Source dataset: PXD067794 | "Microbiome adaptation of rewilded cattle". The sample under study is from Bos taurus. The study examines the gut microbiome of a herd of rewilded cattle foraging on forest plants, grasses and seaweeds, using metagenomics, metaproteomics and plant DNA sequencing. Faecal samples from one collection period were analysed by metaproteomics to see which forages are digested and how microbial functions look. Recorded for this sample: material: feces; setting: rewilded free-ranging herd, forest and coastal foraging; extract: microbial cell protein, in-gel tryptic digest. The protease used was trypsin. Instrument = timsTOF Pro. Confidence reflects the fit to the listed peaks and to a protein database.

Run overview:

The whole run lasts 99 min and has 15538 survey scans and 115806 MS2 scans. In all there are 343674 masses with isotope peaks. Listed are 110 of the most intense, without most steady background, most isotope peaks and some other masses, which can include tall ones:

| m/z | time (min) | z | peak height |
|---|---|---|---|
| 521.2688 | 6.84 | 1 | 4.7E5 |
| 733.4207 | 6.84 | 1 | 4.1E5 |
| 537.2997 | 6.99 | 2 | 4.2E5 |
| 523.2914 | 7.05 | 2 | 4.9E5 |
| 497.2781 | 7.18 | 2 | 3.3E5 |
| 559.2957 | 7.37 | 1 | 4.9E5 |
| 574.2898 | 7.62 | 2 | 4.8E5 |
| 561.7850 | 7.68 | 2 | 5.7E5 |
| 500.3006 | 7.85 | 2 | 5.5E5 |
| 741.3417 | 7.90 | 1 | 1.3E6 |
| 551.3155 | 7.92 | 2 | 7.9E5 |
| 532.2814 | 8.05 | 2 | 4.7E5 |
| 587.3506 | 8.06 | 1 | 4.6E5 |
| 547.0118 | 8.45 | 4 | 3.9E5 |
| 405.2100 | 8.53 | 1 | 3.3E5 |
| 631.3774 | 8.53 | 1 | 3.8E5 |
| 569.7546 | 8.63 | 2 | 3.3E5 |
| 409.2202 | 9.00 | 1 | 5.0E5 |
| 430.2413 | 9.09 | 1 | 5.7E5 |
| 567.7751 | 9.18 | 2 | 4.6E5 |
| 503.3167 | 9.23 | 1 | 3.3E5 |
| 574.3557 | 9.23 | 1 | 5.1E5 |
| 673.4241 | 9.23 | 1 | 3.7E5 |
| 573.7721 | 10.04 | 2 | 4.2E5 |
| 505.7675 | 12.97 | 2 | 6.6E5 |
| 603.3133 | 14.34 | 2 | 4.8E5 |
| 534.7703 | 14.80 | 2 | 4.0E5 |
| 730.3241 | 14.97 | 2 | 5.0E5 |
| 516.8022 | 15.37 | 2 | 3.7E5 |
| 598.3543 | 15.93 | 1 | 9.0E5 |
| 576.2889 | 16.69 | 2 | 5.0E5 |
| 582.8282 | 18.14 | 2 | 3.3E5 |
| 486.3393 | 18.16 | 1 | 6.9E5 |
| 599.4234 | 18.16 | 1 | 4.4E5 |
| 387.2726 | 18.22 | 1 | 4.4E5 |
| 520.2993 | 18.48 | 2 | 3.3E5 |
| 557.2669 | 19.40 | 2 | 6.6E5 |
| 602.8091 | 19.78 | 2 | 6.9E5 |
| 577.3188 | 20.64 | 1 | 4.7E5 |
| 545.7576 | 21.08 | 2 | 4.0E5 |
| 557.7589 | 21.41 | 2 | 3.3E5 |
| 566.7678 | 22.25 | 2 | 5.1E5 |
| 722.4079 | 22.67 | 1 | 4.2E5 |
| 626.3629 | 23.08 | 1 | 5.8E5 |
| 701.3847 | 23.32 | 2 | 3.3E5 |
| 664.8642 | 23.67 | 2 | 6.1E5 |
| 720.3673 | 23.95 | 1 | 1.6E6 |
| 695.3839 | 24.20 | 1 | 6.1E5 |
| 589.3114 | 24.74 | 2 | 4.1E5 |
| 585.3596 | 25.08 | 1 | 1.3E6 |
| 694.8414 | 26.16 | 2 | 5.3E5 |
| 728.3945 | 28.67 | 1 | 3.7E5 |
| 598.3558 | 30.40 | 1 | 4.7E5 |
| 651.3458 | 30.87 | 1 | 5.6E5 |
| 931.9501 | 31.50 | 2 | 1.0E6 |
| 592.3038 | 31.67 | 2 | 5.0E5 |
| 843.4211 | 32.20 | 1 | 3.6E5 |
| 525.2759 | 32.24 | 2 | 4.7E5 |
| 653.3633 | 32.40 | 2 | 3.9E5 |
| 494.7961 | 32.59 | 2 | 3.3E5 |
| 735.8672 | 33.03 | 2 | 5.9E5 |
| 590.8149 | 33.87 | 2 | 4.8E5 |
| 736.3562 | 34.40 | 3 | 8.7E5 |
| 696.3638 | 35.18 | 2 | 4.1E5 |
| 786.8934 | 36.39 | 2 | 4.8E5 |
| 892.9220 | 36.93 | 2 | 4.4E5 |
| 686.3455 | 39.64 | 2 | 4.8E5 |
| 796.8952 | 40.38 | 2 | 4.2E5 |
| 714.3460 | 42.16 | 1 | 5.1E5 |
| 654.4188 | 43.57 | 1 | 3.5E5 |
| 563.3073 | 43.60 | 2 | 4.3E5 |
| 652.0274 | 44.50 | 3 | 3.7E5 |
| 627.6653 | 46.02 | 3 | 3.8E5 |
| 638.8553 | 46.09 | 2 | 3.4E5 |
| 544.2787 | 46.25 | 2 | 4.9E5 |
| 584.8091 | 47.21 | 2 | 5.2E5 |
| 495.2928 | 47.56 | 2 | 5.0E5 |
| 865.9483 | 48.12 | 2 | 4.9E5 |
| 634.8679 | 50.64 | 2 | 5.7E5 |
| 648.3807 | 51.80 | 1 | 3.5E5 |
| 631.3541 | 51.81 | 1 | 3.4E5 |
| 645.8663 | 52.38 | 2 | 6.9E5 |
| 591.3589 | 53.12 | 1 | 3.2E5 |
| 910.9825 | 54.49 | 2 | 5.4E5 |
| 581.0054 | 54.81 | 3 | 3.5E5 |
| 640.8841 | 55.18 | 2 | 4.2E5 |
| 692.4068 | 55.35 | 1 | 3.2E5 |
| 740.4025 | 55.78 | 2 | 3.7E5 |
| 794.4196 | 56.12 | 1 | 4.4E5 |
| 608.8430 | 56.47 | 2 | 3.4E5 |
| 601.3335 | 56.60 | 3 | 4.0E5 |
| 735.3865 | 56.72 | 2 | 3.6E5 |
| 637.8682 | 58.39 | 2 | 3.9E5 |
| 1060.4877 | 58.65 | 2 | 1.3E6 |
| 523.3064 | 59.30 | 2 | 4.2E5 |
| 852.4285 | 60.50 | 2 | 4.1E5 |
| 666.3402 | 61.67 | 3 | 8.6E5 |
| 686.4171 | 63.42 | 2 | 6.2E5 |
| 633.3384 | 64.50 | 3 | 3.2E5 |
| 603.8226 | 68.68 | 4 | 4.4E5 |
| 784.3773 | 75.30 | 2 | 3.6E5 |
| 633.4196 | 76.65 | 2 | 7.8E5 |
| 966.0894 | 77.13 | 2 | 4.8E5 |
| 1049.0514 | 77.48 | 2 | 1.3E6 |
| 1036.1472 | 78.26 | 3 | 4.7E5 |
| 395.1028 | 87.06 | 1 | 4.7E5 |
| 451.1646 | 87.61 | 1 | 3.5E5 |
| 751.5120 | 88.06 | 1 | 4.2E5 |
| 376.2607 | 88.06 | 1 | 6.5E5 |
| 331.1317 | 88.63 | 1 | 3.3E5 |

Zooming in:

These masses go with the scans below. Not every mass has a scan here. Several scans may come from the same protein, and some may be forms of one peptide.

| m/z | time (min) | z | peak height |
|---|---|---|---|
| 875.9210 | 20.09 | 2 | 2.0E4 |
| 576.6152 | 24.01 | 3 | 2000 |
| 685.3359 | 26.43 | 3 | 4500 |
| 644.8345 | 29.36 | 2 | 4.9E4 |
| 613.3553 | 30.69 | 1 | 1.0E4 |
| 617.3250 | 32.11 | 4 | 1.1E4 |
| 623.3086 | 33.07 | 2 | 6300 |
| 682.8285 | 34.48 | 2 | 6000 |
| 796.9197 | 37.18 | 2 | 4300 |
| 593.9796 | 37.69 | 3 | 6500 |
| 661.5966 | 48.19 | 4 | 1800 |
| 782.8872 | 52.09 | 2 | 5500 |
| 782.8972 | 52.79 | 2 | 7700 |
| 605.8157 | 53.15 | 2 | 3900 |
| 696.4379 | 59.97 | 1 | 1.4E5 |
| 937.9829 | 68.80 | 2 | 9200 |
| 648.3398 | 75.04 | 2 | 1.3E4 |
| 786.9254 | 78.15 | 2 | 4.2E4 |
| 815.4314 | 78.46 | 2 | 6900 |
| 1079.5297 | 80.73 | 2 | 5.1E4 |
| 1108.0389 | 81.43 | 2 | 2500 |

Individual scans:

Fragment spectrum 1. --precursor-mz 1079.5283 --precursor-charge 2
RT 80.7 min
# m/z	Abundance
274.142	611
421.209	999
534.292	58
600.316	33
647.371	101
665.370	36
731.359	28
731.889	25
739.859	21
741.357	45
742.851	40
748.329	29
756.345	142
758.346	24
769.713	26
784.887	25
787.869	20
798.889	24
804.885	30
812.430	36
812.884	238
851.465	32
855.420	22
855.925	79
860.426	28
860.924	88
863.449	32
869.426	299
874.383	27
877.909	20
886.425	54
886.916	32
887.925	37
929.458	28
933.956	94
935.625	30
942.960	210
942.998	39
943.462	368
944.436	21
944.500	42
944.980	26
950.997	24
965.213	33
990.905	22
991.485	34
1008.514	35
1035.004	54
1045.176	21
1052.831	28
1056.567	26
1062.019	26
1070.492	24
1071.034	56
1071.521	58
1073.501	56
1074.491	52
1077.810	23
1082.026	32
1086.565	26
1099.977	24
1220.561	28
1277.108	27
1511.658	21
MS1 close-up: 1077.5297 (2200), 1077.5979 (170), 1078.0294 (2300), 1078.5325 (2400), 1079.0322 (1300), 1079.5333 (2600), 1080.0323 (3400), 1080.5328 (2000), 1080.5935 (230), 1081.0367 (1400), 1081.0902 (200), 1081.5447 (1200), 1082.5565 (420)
Proposed sequence: IYHGSEADSIFSGFLIFPSA (confidence 0.99)
Protein: Complement C1q subcomponent subunit A (C1QA, Q5E9E3)
Peak annotations: 274.142 y3 +PSA, 421.209 y4 +F, 534.292 y5 +I, 647.371 y6 +L, 851.465 y8 +GF, 758.346 b7, 1073.501 b10 +DSI, 1220.561 b11 +F, 756.345 b14^2+ +SGF, 812.884 b15^2+ +L, 869.426 b16^2+ +I, 942.960 b17^2+ +F, 991.485 b18^2+ +P, 1035.004 b19^2+ +S, 860.426 b16-H2O^2+, 933.956 b17-H2O^2+, 943.462 b17^2+ isotope

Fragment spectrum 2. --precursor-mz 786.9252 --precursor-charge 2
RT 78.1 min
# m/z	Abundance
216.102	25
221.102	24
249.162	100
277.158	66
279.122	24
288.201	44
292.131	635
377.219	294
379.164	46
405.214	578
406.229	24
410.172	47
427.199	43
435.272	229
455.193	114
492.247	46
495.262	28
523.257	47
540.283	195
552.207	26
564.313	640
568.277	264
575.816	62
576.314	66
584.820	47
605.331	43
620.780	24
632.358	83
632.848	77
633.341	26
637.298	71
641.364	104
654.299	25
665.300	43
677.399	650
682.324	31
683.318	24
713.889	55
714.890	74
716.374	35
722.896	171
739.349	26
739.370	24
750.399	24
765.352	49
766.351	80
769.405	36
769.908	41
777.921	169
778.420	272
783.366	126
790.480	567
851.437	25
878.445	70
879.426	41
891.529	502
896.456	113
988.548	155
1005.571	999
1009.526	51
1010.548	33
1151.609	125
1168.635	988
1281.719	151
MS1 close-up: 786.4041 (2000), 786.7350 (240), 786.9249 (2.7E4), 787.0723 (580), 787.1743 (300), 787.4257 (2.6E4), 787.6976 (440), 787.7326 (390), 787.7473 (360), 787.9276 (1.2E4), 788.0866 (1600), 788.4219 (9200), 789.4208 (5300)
Proposed sequence: GAYIYNTLIEFIR (confidence 0.99)
Protein: Threonine--tRNA ligase 1, cytoplasmic (TARS1, Q3ZBV8)
Peak annotations: 288.201 y2 +IR, 435.272 y3 +F, 564.313 y4 +E, 677.399 y5 +I, 790.480 y6 +L, 891.529 y7 +T, 1005.571 y8 +N, 1168.635 y9 +Y, 584.820 y9^2+, 1281.719 y10 +I, 641.364 y10^2+, 722.896 y11^2+ +Y, 292.131 b3 +GAY, 405.214 b4 +I, 568.277 b5 +Y, 682.324 b6 +N, 783.366 b7 +T, 896.456 b8 +L, 1009.526 b9 +I, 988.548 y8-NH3, 1151.609 y9-NH3, 575.816 y9-H2O^2+, 576.314 y9-NH3^2+, 632.358 y10-H2O^2+, 632.848 y10-NH3^2+, 713.889 y11-H2O^2+, 665.300 b6-NH3, 765.352 b7-H2O, 878.445 b8-H2O, 879.426 b8-NH3, 377.219 a4, 540.283 a5, 777.921 parent-H2O^2+, 778.420 parent-NH3^2+, 492.247 internal IYNT

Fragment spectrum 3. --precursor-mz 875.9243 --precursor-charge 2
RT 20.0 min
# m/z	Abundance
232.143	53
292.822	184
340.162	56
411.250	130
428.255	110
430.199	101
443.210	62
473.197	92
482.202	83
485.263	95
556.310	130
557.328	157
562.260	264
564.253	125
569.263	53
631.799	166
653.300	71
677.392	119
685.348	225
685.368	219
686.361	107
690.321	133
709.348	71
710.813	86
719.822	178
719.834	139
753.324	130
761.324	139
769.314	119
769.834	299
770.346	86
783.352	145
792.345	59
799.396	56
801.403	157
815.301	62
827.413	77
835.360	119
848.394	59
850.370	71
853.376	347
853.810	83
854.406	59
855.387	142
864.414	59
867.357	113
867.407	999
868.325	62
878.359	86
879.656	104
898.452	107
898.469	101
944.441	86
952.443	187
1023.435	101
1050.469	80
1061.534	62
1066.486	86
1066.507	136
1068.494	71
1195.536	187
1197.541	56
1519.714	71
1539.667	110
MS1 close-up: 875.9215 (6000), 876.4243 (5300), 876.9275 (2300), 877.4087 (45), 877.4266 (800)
Proposed sequence: VITNQENVYQN[Deamidated]NTGR (confidence 0.60); alternatively VITNQENVYQNN[Deamidated]TGR (confidence 0.30)
Protein: Complement C1q subcomponent subunit A (C1QA, Q5E9E3)
Peak annotations, taking the likeliest candidate: 232.143 y2 +GR, 562.260 y5 +N[Deamidated]NT, 690.321 y6 +Q, 853.376 y7 +Y, 952.443 y8 +V, 1066.486 y9 +N, 1195.536 y10 +E, 769.834 y13^2+ +TNQ, 428.255 b4, 556.310 b5 +Q, 685.348 b6 +E, 799.396 b7 +N, 898.469 b8 +V, 1061.534 b9 +Y, 1519.714 b13, 430.199 y4-NH3, 835.360 y7-H2O, 653.300 y11-H2O^2+, 710.813 y12-NH3^2+, 761.324 y13-NH3^2+, 867.407 parent-NH3^2+, 473.197 internal TNQE

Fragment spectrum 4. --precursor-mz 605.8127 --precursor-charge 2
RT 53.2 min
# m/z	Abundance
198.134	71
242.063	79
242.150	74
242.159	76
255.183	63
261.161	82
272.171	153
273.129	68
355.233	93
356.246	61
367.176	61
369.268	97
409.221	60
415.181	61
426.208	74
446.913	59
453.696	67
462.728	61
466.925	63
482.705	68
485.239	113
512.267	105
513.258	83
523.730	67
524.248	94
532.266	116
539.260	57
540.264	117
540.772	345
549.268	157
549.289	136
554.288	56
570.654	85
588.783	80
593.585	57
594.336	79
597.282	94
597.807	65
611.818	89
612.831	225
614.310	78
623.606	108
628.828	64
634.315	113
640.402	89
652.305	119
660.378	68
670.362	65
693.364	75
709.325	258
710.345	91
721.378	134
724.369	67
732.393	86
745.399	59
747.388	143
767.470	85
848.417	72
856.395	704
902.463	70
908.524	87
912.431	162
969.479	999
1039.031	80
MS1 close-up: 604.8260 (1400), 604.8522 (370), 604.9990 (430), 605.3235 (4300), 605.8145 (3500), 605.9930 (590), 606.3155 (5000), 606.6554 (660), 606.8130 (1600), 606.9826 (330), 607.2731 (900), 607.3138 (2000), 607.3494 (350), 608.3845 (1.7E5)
Proposed sequence: LQLFGQDFSR (confidence 0.99)
Protein: Rho GTPase activating protein 45 (ARHGAP45, A0AAA9S2U6)
Peak annotations: 409.221 y3 +FSR, 524.248 y4 +D, 652.305 y5 +Q, 709.325 y6 +G, 856.395 y7 +F, 969.479 y8 +L, 485.239 y8^2+, 549.268 y9^2+ +Q, 242.150 b2 +LQ, 355.233 b3 +L, 540.264 y9-H2O^2+, 670.362 b6-NH3

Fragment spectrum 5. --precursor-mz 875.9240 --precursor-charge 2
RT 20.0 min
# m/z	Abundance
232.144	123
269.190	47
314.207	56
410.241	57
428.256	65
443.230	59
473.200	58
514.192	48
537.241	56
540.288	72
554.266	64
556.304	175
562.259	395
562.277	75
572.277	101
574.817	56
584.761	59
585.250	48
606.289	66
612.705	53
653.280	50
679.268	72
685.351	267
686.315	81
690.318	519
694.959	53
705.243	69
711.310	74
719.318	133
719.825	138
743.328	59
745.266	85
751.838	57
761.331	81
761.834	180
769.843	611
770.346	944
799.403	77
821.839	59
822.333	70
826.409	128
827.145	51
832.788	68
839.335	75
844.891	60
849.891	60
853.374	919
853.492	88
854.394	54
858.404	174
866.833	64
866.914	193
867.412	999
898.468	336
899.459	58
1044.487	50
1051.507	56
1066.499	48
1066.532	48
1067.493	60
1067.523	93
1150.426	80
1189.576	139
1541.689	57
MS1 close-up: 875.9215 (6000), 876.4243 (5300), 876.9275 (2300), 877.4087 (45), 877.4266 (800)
Proposed sequence: VITNQENVYQN[Deamidated]NTGR (confidence 0.50); alternatively VITNQENVYQNN[Deamidated]TGR (confidence 0.45)
Protein: Complement C1q subcomponent subunit A (C1QA, Q5E9E3)
Peak annotations, taking the likeliest candidate: 232.144 y2 +GR, 562.259 y5 +N[Deamidated]NT, 690.318 y6 +Q, 853.374 y7 +Y, 1066.499 y9 +NV, 719.318 y12^2+ +NQE, 769.843 y13^2+ +T, 314.207 b3 +VIT, 428.256 b4 +N, 556.304 b5 +Q, 685.351 b6 +E, 799.403 b7 +N, 898.468 b8 +V, 1189.576 b10 +YQ, 761.331 y13-NH3^2+, 410.241 b4-H2O, 1044.487 b9-NH3, 866.914 parent-H2O^2+, 867.412 parent-NH3^2+, 473.200 internal TNQE, 719.825 y12^2+ isotope, 770.346 y13^2+ isotope, 1067.493 y9 isotope

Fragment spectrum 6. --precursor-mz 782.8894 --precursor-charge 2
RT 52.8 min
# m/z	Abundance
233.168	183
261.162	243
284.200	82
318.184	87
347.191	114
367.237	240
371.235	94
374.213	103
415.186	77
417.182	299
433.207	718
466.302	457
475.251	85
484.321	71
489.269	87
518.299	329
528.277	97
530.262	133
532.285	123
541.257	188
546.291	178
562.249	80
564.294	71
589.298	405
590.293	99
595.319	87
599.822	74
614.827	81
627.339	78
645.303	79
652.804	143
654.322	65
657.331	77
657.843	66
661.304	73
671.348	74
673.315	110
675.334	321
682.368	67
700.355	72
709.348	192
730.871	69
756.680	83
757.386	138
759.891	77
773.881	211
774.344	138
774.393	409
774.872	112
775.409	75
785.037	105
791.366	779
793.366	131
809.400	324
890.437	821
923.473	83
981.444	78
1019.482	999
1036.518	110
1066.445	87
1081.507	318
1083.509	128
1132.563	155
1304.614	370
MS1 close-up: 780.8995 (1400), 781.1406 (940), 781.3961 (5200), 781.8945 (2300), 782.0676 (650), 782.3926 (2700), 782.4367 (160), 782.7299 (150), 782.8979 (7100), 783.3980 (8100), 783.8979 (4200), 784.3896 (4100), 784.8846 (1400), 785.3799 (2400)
Proposed sequence: FLGDIEVW[Oxidation]NQAEK (confidence 0.90)
Protein: Threonine--tRNA ligase 1, cytoplasmic (TARS1, Q3ZBV8)
Peak annotations: 347.191 y3 +AEK, 475.251 y4 +Q, 589.298 y5 +N, 791.366 y6 +W[Oxidation], 890.437 y7 +V, 1019.482 y8 +E, 1132.563 y9 +I, 1304.614 y11 +GD, 652.804 y11^2+, 709.348 y12^2+ +L, 261.162 b2 +FL, 318.184 b3 +G, 433.207 b4 +D, 546.291 b5 +I, 675.334 b6 +E, 774.393 b7 +V, 774.344 y6-NH3, 700.355 y12-H2O^2+, 528.277 b5-H2O, 657.331 b6-H2O, 233.168 a2, 518.299 a5, 773.881 parent-H2O^2+

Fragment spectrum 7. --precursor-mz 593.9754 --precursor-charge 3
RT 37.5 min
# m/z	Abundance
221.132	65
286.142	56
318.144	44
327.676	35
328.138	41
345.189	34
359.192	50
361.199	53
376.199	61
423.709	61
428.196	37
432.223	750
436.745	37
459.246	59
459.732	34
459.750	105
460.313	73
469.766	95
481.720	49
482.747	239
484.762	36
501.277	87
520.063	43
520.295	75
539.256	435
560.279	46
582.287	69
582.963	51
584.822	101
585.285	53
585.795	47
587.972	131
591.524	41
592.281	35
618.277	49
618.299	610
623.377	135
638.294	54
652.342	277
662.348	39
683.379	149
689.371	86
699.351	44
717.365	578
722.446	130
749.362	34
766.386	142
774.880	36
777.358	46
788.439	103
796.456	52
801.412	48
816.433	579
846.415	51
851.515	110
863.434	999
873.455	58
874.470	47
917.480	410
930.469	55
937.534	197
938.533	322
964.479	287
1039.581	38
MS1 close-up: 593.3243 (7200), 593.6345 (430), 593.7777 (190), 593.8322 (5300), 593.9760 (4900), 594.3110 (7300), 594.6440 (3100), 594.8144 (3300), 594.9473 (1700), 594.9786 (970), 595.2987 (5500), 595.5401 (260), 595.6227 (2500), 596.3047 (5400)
Proposed sequence: RGFQEVVTPNIYNSR (confidence 0.99)
Protein: Threonine--tRNA ligase 1, cytoplasmic (TARS1, Q3ZBV8)
Peak annotations: 376.199 y3 +NSR, 539.256 y4 +Y, 652.342 y5 +I, 766.386 y6 +N, 863.434 y7 +P, 432.223 y7^2+, 964.479 y8 +T, 482.747 y8^2+, 361.199 b3 +RGF, 618.299 b5 +QE, 717.365 b6 +V, 359.192 b6^2+, 816.433 b7 +V, 917.480 b8 +T, 459.246 b8^2+, 749.362 y6-NH3, 846.415 y7-NH3, 423.709 y7-NH3^2+, 774.880 y13-H2O^2+, 699.351 b6-H2O, 689.371 a6, 788.439 a7, 587.972 parent-H2O^3+

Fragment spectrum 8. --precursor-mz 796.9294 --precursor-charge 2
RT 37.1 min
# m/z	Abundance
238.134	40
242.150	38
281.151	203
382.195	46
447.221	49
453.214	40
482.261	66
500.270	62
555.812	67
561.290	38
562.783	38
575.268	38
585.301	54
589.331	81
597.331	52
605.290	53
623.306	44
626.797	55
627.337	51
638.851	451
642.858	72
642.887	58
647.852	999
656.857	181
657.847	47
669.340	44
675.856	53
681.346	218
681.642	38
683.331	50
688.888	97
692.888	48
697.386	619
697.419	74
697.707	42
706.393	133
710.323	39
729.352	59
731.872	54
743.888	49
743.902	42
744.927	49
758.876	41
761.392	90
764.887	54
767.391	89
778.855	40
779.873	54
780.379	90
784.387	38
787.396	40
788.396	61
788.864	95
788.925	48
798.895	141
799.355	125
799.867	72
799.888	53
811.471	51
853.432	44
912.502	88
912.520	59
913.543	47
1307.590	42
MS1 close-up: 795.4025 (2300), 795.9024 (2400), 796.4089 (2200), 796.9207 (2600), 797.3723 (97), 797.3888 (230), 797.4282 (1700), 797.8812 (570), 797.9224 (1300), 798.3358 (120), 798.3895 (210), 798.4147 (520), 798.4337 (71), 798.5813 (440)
Proposed sequence: ILNEKVNTPTTTVY (confidence 0.99)
Protein: Threonine--tRNA ligase 1, cytoplasmic (TARS1, Q3ZBV8)
Peak annotations: 281.151 y2 +VY, 382.195 y3 +T, 681.346 y6 +PTT, 697.419 b6, 811.471 b7 +N, 912.520 b8 +T, 555.812 b10^2+ +PT, 656.857 b12^2+ +TT, 706.393 b13^2+ +V, 731.872 y13-NH3^2+, 597.331 b11-H2O^2+, 647.852 b12-H2O^2+, 697.386 b13-H2O^2+, 500.270 internal PTTTV

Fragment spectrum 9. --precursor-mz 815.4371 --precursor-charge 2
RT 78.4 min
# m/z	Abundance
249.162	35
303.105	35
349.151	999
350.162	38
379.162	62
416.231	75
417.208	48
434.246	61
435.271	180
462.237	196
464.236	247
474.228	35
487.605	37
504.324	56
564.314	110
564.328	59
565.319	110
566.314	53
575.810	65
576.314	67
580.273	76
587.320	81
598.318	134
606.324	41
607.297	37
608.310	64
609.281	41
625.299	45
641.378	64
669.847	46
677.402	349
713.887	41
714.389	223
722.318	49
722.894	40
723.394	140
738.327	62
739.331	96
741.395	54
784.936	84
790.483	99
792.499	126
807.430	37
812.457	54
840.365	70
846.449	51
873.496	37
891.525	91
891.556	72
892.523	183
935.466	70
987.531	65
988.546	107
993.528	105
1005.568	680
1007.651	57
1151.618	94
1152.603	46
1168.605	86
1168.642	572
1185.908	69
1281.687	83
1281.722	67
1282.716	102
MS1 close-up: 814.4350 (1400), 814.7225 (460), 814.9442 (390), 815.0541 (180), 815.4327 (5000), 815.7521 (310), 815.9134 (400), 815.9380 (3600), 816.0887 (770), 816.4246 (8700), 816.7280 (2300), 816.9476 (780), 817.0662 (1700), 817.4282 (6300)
Compared with scan 2, this peptide measures about 57.02 Da heavier. The peaks in common include that scan's y4, y5, y6, y7, y8, y9, y10 and y11^2+. Moved by the same mass: scan 2's b3 to 349.151, b4 to 462.237, b5 to 625.299, b6 to 739.331.
Proposed sequence: [Carbamidomethyl]-GAYIYNTLIEFIR (confidence 0.70); alternatively another sequence or form (confidence 0.30)
Protein: Threonine--tRNA ligase 1, cytoplasmic (TARS1, Q3ZBV8), if the peptide is right
Peak annotations: 435.271 y3 +FIR, 564.314 y4 +E, 677.402 y5 +I, 790.483 y6 +L, 891.525 y7 +T, 1005.568 y8 +N, 1168.642 y9 +Y, 1281.722 y10 +I, 722.894 y11^2+ +Y, 349.151 b3 +[Carbamidomethyl]-GAY, 462.237 b4 +I, 625.299 b5 +Y, 739.331 b6 +N, 988.546 y8-NH3, 1151.618 y9-NH3, 575.810 y9-H2O^2+, 576.314 y9-NH3^2+, 713.887 y11-H2O^2+, 714.389 y11-NH3^2+, 607.297 b5-H2O, 722.318 b6-NH3, 935.466 b8-H2O, 379.162 internal YNT, 1282.716 y10 isotope

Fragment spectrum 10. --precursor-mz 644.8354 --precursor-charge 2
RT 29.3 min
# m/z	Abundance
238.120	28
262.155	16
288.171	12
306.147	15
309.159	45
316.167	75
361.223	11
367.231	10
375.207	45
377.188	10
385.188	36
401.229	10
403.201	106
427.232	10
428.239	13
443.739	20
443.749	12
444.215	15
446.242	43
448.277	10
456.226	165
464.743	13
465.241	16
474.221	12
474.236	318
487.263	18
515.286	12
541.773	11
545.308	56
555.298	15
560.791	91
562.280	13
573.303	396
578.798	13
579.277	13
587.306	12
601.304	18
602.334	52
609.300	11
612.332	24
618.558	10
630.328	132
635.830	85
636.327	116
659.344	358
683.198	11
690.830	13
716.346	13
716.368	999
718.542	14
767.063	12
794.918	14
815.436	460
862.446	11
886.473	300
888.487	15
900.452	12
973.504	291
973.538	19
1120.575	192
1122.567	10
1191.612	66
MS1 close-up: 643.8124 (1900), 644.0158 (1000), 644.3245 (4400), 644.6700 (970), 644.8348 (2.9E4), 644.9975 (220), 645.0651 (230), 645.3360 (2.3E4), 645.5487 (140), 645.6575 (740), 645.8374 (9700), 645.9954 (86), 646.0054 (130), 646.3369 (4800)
Proposed sequence: PAFSAVGPNSVSR (confidence 0.99)
Protein: Complement C1q subcomponent subunit A (C1QA, Q5E9E3)
Peak annotations: 262.155 y2 +SR, 361.223 y3 +V, 659.344 y6 +PNS, 716.368 y7 +G, 815.436 y8 +V, 886.473 y9 +A, 443.739 y9^2+, 973.504 y10 +S, 487.263 y10^2+, 1120.575 y11 +F, 560.791 y11^2+, 1191.612 y12 +A, 316.167 b3 +PAF, 403.201 b4 +S, 474.236 b5 +A, 573.303 b6 +V, 630.328 b7 +G, 587.306 y12-H2O^2+, 385.188 b4-H2O, 456.226 b5-H2O, 555.298 b6-H2O, 288.171 a3, 446.242 a5, 545.308 a6, 602.334 a7, 635.830 parent-H2O^2+, 636.327 parent-NH3^2+, 306.147 internal AFS

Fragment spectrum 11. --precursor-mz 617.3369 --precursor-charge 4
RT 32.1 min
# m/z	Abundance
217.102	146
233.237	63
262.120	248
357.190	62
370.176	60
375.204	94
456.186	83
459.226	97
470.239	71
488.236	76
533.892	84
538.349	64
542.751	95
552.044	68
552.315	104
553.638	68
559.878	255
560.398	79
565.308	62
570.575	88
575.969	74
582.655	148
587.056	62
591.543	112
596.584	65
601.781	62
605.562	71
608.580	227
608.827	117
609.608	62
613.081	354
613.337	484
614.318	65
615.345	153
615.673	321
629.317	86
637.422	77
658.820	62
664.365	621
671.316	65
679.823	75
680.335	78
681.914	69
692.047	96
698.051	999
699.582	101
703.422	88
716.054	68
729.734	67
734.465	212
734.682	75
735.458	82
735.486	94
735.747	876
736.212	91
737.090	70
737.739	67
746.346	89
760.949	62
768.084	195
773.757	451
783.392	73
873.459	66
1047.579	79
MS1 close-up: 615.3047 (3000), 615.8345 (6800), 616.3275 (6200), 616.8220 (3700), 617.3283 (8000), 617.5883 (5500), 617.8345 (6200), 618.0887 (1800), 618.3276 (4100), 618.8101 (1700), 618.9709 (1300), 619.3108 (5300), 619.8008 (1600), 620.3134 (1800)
Proposed sequence: FNLTFVSHDGDDKKKPVIIHR (confidence 0.99)
Protein: Threonine--tRNA ligase 1, cytoplasmic (TARS1, Q3ZBV8)
Peak annotations: 538.349 y4, 637.422 y5 +V, 734.465 y6 +P, 559.878 y9^2+ +KKK, 703.422 y12^2+ +GDD, 615.345 y16^3+, 664.365 y17^3+ +F, 698.051 y18^3+ +T, 735.747 y19^3+ +L, 773.757 y20^3+ +N, 262.120 b2 +FN, 375.204 b3 +L, 357.190 b3-H2O, 459.226 b4-NH3, 613.081 parent-NH3^4+, 613.337 parent-NH3^4+ isotope

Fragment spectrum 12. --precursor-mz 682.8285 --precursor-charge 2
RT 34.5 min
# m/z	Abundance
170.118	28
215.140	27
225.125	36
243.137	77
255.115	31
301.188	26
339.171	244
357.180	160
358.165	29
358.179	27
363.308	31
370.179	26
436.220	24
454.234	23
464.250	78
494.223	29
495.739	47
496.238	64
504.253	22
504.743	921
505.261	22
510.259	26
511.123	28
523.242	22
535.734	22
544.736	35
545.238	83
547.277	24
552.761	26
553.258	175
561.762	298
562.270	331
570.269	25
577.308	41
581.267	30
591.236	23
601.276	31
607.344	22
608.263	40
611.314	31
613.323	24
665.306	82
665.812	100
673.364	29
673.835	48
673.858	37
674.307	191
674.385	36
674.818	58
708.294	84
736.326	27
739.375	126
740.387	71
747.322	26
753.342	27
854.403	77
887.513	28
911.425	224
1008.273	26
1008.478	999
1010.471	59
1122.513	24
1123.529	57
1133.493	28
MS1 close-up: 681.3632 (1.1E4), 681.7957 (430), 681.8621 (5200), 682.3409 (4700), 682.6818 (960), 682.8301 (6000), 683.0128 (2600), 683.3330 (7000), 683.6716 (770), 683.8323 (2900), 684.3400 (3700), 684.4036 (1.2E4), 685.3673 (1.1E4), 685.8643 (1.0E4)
Proposed sequence: ELNPGDGAFYGPK (confidence 0.99)
Protein: Threonine--tRNA ligase 1, cytoplasmic (TARS1, Q3ZBV8)
Peak annotations: 301.188 y3 +GPK, 464.250 y4 +Y, 611.314 y5 +F, 739.375 y7 +GA, 854.403 y8 +D, 911.425 y9 +G, 1008.478 y10 +P, 504.743 y10^2+, 1122.513 y11 +N, 561.762 y11^2+, 243.137 b2 +EL, 357.180 b3 +N, 454.234 b4 +P, 495.739 y10-H2O^2+, 496.238 y10-NH3^2+, 552.761 y11-H2O^2+, 553.258 y11-NH3^2+, 225.125 b2-H2O, 339.171 b3-H2O, 436.220 b4-H2O, 494.223 b5-NH3, 608.263 b6-H2O, 736.326 b8-H2O, 215.140 a2, 673.835 parent-H2O^2+, 674.307 parent-NH3^2+, 545.238 internal PGDGAF

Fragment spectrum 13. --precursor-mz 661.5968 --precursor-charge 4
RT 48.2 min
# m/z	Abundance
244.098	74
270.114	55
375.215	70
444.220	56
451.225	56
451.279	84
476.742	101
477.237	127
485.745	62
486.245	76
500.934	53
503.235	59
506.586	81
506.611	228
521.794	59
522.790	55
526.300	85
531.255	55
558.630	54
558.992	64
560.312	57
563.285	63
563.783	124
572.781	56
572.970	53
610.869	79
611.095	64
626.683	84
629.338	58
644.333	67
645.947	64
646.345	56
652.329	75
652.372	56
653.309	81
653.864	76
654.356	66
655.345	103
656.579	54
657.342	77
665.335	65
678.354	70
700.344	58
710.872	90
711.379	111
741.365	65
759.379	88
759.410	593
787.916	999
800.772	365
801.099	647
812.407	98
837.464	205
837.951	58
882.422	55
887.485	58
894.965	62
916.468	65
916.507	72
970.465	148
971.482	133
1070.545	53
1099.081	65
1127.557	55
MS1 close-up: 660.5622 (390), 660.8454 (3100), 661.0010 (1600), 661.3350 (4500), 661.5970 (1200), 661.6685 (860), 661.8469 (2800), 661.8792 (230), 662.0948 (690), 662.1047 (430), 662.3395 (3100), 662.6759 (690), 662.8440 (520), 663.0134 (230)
Proposed sequence: DQPRPAFSAVGPNSVSRDNVVVFGK (confidence 0.90)
Protein: Complement C1q subcomponent subunit A (C1QA, Q5E9E3)
Peak annotations: 653.864 y12^2+, 710.872 y13^2+ +N, 759.410 y14^2+ +P, 506.611 y14^3+, 787.916 y15^2+ +G, 837.464 y16^2+ +V, 558.630 y16^3+, 800.772 y23^3+, 665.335 b6, 812.407 b7 +F, 970.465 b9 +SA, 485.745 b9^2+, 563.783 b11^2+ +VG, 882.422 b8-NH3, 476.742 b9-H2O^2+, 477.237 b9-NH3^2+, 657.342 parent-NH3^4+, 486.245 b9^2+ isotope, 711.379 y13^2+ isotope

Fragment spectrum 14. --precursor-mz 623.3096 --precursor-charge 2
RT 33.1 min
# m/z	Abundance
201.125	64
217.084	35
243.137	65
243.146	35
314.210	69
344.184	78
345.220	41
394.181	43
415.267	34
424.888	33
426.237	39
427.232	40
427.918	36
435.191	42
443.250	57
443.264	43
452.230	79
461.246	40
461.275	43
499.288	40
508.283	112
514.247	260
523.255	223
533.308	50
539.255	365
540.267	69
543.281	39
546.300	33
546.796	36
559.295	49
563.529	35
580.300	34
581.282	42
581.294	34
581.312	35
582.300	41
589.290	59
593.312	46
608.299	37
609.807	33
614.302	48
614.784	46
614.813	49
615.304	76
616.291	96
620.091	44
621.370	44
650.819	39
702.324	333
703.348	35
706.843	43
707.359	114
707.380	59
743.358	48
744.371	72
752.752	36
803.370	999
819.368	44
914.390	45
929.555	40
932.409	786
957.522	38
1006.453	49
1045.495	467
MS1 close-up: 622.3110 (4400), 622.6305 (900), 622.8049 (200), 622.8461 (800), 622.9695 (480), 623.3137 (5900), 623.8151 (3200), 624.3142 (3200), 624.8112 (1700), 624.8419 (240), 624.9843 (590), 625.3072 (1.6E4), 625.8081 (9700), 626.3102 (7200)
Proposed sequence: SILETYSYNR (confidence 0.99)
Protein: Carboxypeptidase O (CPO, Q0II73)
Peak annotations: 452.230 y3 +YNR, 539.255 y4 +S, 702.324 y5 +Y, 803.370 y6 +T, 932.409 y7 +E, 1045.495 y8 +L, 523.255 y8^2+, 201.125 b2 +SI, 314.210 b3 +L, 443.250 b4 +E, 707.359 b6 +TY, 435.191 y3-NH3, 914.390 y7-H2O, 514.247 y8-H2O^2+, 614.302 parent-H2O^2+, 614.784 parent-NH3^2+, 344.184 internal LET

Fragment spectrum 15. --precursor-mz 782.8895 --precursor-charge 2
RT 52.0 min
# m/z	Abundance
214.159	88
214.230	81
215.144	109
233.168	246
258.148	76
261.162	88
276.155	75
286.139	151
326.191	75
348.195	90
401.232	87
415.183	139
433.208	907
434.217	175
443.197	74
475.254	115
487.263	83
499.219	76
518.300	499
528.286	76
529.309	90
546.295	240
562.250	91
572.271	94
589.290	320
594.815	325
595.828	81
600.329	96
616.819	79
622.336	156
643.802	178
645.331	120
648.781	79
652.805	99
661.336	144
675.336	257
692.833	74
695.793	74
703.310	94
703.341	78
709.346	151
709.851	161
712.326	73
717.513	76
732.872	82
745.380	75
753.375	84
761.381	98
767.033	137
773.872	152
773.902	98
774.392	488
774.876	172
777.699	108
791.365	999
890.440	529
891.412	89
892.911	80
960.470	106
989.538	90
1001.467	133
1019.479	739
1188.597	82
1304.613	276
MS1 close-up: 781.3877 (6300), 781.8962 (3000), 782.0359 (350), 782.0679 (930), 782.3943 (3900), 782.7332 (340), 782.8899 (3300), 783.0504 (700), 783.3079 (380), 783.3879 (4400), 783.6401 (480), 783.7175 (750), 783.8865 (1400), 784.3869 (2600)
The same precursor as scan 6. Recurring here: scan 6's y4, y5, y6, y7, y8, y11, y11^2+ and y12^2+.
Proposed sequence: FLGDIEVW[Oxidation]NQAEK (confidence 0.75); alternatively another sequence or form (confidence 0.25)
Protein: Threonine--tRNA ligase 1, cytoplasmic (TARS1, Q3ZBV8), if the peptide is right
Peak annotations: 276.155 y2 +EK, 475.254 y4 +QA, 589.290 y5 +N, 791.365 y6 +W[Oxidation], 890.440 y7 +V, 1019.479 y8 +E, 1304.613 y11 +GDI, 652.805 y11^2+, 709.346 y12^2+ +L, 261.162 b2 +FL, 433.208 b4 +GD, 546.295 b5 +I, 675.336 b6 +E, 774.392 b7 +V, 258.148 y2-H2O, 572.271 y5-NH3, 1001.467 y8-H2O, 643.802 y11-H2O^2+, 528.286 b5-H2O, 233.168 a2, 518.300 a5, 773.872 parent-H2O^2+, 286.139 internal LGD, 415.183 internal GDIE, 709.851 y12^2+ isotope

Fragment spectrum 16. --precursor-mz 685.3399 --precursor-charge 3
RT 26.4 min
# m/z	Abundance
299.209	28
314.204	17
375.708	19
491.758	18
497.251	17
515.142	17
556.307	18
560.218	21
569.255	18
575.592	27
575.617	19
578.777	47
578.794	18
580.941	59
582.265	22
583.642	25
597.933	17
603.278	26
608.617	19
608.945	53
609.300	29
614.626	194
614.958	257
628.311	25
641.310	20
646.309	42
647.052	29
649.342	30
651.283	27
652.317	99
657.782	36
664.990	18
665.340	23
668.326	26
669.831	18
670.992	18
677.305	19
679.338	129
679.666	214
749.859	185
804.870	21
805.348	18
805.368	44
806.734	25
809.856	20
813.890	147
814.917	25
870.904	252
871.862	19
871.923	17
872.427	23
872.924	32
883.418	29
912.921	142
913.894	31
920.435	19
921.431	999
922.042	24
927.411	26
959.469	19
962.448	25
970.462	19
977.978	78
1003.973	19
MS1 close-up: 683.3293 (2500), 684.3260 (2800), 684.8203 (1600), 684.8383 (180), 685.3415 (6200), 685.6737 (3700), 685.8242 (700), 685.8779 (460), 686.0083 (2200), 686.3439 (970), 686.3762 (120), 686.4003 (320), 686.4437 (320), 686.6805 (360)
Proposed sequence: VITNQENVYQ[Deamidated]NNTGRFR (confidence 0.35); alternatively VITNQENVYQN[Deamidated]NTGRFR (confidence 0.35); alternatively VITNQENVYQNN[Deamidated]TGRFR (confidence 0.25)
Protein: Complement C1q subcomponent subunit A (C1QA, Q5E9E3)
Peak annotations, taking the likeliest candidate: 375.708 y6^2+, 497.251 y8^2+ +Q[Deamidated]N, 578.777 y9^2+ +Y, 628.311 y10^2+ +V, 749.859 y12^2+ +EN, 813.890 y13^2+ +Q, 870.904 y14^2+ +N, 580.941 y14^3+, 921.431 y15^2+ +T, 614.626 y15^3+, 977.978 y16^2+ +I, 652.317 y16^3+, 314.204 b3 +VIT, 556.307 b5 +NQ, 804.870 y13-H2O^2+, 805.368 y13-NH3^2+, 912.921 y15-NH3^2+, 668.326 b6-NH3, 679.338 parent-H2O^3+, 679.666 parent-NH3^3+, 614.958 y15^3+ isotope

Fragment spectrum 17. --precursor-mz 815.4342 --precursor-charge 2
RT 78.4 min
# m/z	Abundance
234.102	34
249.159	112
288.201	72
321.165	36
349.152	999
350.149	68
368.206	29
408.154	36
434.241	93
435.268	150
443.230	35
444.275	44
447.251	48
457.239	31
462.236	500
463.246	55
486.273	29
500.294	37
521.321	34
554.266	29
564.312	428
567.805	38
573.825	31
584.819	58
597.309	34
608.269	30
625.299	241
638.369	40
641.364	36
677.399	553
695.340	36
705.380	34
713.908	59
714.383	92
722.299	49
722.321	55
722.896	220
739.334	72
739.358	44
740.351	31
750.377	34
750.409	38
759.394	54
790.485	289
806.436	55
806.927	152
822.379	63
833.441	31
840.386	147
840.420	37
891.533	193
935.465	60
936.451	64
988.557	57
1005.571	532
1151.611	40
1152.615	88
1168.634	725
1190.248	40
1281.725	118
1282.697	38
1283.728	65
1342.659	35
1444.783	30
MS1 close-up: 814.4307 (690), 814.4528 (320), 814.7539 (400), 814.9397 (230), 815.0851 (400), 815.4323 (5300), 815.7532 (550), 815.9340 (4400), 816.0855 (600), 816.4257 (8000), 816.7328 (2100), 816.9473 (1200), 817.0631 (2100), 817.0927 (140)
Compared with scan 2, the neutral mass is about 57.02 Da heavier. The peaks in common include that scan's y6, y7, y8, y9, y9^2+, y10, y10^2+ and y11^2+. Shifted by that mass: scan 2's b3 to 349.152, b4 to 462.236, b5 to 625.299, b6 to 739.334, b7 to 840.386.
Proposed sequence: [Carbamidomethyl]-GAYIYNTLIEFIR (confidence 0.70); alternatively another sequence or form (confidence 0.30)
Protein: Threonine--tRNA ligase 1, cytoplasmic (TARS1, Q3ZBV8), if the peptide is right
Peak annotations: 288.201 y2 +IR, 435.268 y3 +F, 564.312 y4 +E, 677.399 y5 +I, 790.485 y6 +L, 891.533 y7 +T, 1005.571 y8 +N, 1168.634 y9 +Y, 584.819 y9^2+, 1281.725 y10 +I, 641.364 y10^2+, 1444.783 y11 +Y, 722.896 y11^2+, 349.152 b3 +[Carbamidomethyl]-GAY, 462.236 b4 +I, 625.299 b5 +Y, 739.334 b6 +N, 840.386 b7 +T, 1342.659 b11, 988.557 y8-NH3, 1151.611 y9-NH3, 714.383 y11-NH3^2+, 722.321 b6-NH3, 822.379 b7-H2O, 935.465 b8-H2O, 936.451 b8-NH3, 434.241 a4, 806.436 parent-H2O^2+, 806.927 parent-NH3^2+

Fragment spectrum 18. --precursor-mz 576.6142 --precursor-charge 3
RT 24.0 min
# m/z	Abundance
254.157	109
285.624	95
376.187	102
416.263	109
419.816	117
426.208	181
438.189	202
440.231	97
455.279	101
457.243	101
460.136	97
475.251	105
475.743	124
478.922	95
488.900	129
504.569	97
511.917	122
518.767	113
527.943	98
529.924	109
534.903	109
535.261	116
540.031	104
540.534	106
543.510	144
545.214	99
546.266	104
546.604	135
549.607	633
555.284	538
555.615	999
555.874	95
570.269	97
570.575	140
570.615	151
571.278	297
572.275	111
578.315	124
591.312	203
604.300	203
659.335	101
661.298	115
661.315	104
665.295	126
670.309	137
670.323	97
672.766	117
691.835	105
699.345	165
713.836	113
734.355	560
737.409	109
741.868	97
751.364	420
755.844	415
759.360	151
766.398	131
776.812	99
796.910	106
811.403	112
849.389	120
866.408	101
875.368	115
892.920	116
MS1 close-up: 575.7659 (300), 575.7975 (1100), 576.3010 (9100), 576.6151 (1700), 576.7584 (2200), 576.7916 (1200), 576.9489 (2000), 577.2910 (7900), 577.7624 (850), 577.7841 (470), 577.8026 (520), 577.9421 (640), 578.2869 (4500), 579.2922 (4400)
Proposed sequence: M[Oxidation]LKEW[Oxidation]EKFQEEAK (confidence 0.35); alternatively another sequence or form (confidence 0.65)
Protein: Threonine--tRNA ligase 1, cytoplasmic (TARS1, Q3ZBV8), if the peptide is right
Peak annotations: 604.300 y5, 751.364 y6 +F, 376.187 y6^2+, 440.231 y7^2+ +K, 670.309 y10^2+ +EW[Oxidation]E, 734.355 y11^2+ +K, 849.389 b6, 755.844 b11^2+, 661.315 y10-H2O^2+, 555.284 parent-CH4SO^3+, 570.615 parent-H2O^3+, 555.615 parent-CH4SO^3+ isotope

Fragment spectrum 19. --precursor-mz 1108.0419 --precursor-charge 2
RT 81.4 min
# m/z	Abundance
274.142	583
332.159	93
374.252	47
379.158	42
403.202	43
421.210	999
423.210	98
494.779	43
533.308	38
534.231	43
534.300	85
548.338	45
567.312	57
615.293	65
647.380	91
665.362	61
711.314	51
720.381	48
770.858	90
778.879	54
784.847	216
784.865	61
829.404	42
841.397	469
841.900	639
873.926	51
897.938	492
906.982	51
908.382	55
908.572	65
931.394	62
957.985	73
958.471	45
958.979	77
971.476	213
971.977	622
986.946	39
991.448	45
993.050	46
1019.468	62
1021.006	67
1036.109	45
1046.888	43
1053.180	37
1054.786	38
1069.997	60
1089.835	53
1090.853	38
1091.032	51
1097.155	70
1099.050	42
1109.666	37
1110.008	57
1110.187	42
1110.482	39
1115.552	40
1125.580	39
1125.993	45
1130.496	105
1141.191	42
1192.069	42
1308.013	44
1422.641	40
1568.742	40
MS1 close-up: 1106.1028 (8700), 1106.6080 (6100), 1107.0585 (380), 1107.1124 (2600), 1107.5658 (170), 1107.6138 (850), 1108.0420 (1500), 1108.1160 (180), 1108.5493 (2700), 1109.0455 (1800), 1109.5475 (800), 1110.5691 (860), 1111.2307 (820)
Proposed sequence: IYH[Carbamidomethyl]GSEADSIFSGFLIFPSA (confidence 0.15); alternatively [Carbamidomethyl]-IYHGSEADSIFSGFLIFPSA (confidence 0.15); alternatively another sequence or form (confidence 0.70)
Protein: Complement C1q subcomponent subunit A (C1QA, Q5E9E3), if the peptide is right
Peak annotations, taking the likeliest candidate: 274.142 y3 +PSA, 421.210 y4 +F, 534.300 y5 +I, 647.380 y6 +L, 615.293 b5, 1130.496 b10, 711.314 b13^2+ +FSG, 784.847 b14^2+ +F, 841.397 b15^2+ +L, 897.938 b16^2+ +I, 971.476 b17^2+ +F, 403.202 y4-H2O, 1099.050 parent-H2O^2+, 841.900 b15^2+ isotope

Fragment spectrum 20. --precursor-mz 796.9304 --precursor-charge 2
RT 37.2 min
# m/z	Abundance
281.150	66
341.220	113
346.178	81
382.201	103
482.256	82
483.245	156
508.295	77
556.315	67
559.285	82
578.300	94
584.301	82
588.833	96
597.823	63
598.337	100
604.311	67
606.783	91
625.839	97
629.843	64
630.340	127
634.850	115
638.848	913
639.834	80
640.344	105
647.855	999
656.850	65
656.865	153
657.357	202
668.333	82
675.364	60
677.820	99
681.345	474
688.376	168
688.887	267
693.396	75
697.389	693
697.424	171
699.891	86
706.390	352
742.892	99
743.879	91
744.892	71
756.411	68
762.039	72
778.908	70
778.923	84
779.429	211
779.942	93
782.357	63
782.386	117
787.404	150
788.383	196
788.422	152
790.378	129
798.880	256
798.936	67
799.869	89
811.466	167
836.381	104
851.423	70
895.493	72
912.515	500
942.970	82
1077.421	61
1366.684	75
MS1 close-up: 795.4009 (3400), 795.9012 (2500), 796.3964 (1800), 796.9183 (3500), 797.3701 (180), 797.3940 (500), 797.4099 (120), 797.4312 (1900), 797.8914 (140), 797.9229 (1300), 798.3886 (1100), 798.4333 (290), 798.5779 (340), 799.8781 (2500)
Same precursor as scan 8 and at about the same time. Shared peaks include scan 8's b6, b7, b8, b12^2+, b13^2+, y2, y3 and y6.
Proposed sequence: ILNEKVNTPTTTVY (confidence 0.99)
Protein: Threonine--tRNA ligase 1, cytoplasmic (TARS1, Q3ZBV8)
Peak annotations: 281.150 y2 +VY, 382.201 y3 +T, 483.245 y4 +T, 584.301 y5 +T, 681.345 y6 +P, 782.386 y7 +T, 1366.684 y12, 341.220 b3 +ILN, 697.424 b6 +EKV, 811.466 b7 +N, 912.515 b8 +T, 656.865 b12^2+, 706.390 b13^2+ +V, 895.493 b8-NH3, 597.823 b11-NH3^2+, 647.855 b12-H2O^2+, 697.389 b13-H2O^2+, 788.422 parent-NH3^2+

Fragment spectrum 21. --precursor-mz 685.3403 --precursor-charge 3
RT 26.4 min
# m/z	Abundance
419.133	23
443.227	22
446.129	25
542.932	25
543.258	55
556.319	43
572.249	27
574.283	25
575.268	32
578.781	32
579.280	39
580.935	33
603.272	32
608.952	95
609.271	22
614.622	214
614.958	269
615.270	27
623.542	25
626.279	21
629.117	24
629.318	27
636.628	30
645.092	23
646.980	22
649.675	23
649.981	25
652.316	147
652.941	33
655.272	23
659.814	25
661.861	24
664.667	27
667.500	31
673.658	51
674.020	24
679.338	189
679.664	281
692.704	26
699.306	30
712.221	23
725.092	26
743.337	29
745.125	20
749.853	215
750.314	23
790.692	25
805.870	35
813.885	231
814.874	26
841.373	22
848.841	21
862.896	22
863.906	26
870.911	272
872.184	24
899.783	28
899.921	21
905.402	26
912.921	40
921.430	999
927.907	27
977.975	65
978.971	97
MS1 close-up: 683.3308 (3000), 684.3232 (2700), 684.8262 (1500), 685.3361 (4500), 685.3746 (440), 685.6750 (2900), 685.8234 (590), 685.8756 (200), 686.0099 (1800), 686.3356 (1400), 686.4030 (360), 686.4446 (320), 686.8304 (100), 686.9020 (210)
Proposed sequence: VITNQENVYQ[Deamidated]NNTGRFR (confidence 0.35); alternatively VITNQENVYQNN[Deamidated]TGRFR (confidence 0.25); alternatively VITNQENVYQN[Deamidated]NTGRFR (confidence 0.25); alternatively another sequence or form (confidence 0.15)
Protein: Complement C1q subcomponent subunit A (C1QA, Q5E9E3)
Peak annotations, taking the likeliest candidate: 578.781 y9^2+, 749.853 y12^2+ +ENV, 813.885 y13^2+ +Q, 870.911 y14^2+ +N, 921.430 y15^2+ +T, 614.622 y15^3+, 977.975 y16^2+ +I, 652.316 y16^3+, 556.319 b5, 912.921 y15-NH3^2+, 679.338 parent-H2O^3+, 679.664 parent-NH3^3+, 579.280 y9^2+ isotope, 614.958 y15^3+ isotope

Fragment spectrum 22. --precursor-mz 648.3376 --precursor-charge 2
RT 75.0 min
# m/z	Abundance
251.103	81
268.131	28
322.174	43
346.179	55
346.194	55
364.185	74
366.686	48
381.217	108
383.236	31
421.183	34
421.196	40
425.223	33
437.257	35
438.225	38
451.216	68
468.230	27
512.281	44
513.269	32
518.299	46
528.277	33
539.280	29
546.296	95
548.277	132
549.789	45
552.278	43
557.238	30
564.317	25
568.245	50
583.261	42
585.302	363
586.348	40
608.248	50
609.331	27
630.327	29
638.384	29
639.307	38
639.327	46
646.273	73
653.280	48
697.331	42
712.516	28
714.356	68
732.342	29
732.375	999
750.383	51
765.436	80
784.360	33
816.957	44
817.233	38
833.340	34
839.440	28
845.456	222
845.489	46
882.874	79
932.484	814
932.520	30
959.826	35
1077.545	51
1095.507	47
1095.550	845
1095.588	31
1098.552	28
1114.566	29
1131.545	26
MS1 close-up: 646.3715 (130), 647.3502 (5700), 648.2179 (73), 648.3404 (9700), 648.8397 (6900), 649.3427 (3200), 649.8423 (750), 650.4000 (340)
Proposed sequence: TVYSIFGFSFK (confidence 0.99)
Protein: Threonine--tRNA ligase 1, cytoplasmic (TARS1, Q3ZBV8)
Peak annotations: 381.217 y3 +SFK, 528.277 y4 +F, 585.302 y5 +G, 732.375 y6 +F, 366.686 y6^2+, 845.456 y7 +I, 932.484 y8 +S, 1095.550 y9 +Y, 548.277 y9^2+, 364.185 b3 +TVY, 451.216 b4 +S, 714.356 y6-H2O, 1077.545 y9-H2O, 539.280 y9-H2O^2+, 346.179 b3-H2O, 546.296 b5-H2O, 750.383 b7-H2O, 1131.545 b10-H2O, 639.327 parent-H2O^2+, 251.103 internal YS

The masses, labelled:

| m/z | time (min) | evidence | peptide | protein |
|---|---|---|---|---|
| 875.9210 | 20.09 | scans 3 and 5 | VITNQENVYQN[Deamidated]NTGR (site uncertain) | C1QA |
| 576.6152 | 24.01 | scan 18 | M[Oxidation]LKEW[Oxidation]EKFQEEAK (only a guess) | TARS1, if the peptide is right |
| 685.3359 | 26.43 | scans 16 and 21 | VITNQENVYQ[Deamidated]NNTGRFR (site uncertain) | C1QA |
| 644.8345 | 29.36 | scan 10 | PAFSAVGPNSVSR | C1QA |
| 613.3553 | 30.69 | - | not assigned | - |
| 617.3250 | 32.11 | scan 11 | FNLTFVSHDGDDKKKPVIIHR | TARS1 |
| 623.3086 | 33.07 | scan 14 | SILETYSYNR | CPO |
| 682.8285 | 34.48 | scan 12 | ELNPGDGAFYGPK | TARS1 |
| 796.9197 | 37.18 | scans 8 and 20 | ILNEKVNTPTTTVY | TARS1 |
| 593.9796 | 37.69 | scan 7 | RGFQEVVTPNIYNSR | TARS1 |
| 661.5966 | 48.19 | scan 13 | DQPRPAFSAVGPNSVSRDNVVVFGK | C1QA |
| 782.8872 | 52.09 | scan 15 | FLGDIEVW[Oxidation]NQAEK (uncertain) | TARS1, if the peptide is right |
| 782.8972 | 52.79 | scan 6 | FLGDIEVW[Oxidation]NQAEK | TARS1 |
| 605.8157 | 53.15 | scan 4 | LQLFGQDFSR | ARHGAP45 |
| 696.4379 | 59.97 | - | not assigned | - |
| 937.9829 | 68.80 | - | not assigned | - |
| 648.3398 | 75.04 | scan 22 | TVYSIFGFSFK | TARS1 |
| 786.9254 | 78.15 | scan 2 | GAYIYNTLIEFIR | TARS1 |
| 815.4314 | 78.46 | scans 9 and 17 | [Carbamidomethyl]-GAYIYNTLIEFIR (uncertain) | TARS1, if the peptide is right |
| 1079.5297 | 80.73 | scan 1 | IYHGSEADSIFSGFLIFPSA | C1QA |
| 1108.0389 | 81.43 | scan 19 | IYH[Carbamidomethyl]GSEADSIFSGFLIFPSA (only a guess) | C1QA, if the peptide is right |

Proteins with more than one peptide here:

- Scans 1, 3, 5, 10, 13, 16 and 21: 5 peptides of Complement C1q subcomponent subunit A (C1QA, Q5E9E3). These scans cover residues 111-152 and 225-244 of its 244 residues. Scan 19 may belong here too.
- Scans 2, 6, 7, 8, 11, 12, 20 and 22: 7 peptides of Threonine--tRNA ligase 1, cytoplasmic (TARS1, Q3ZBV8). These scans cover residues 239-252, 349-361, 367-381, 485-495, 505-517, 531-543 and 571-591 of its 723 residues. Scans 9, 15, 17 and 18 may belong here too.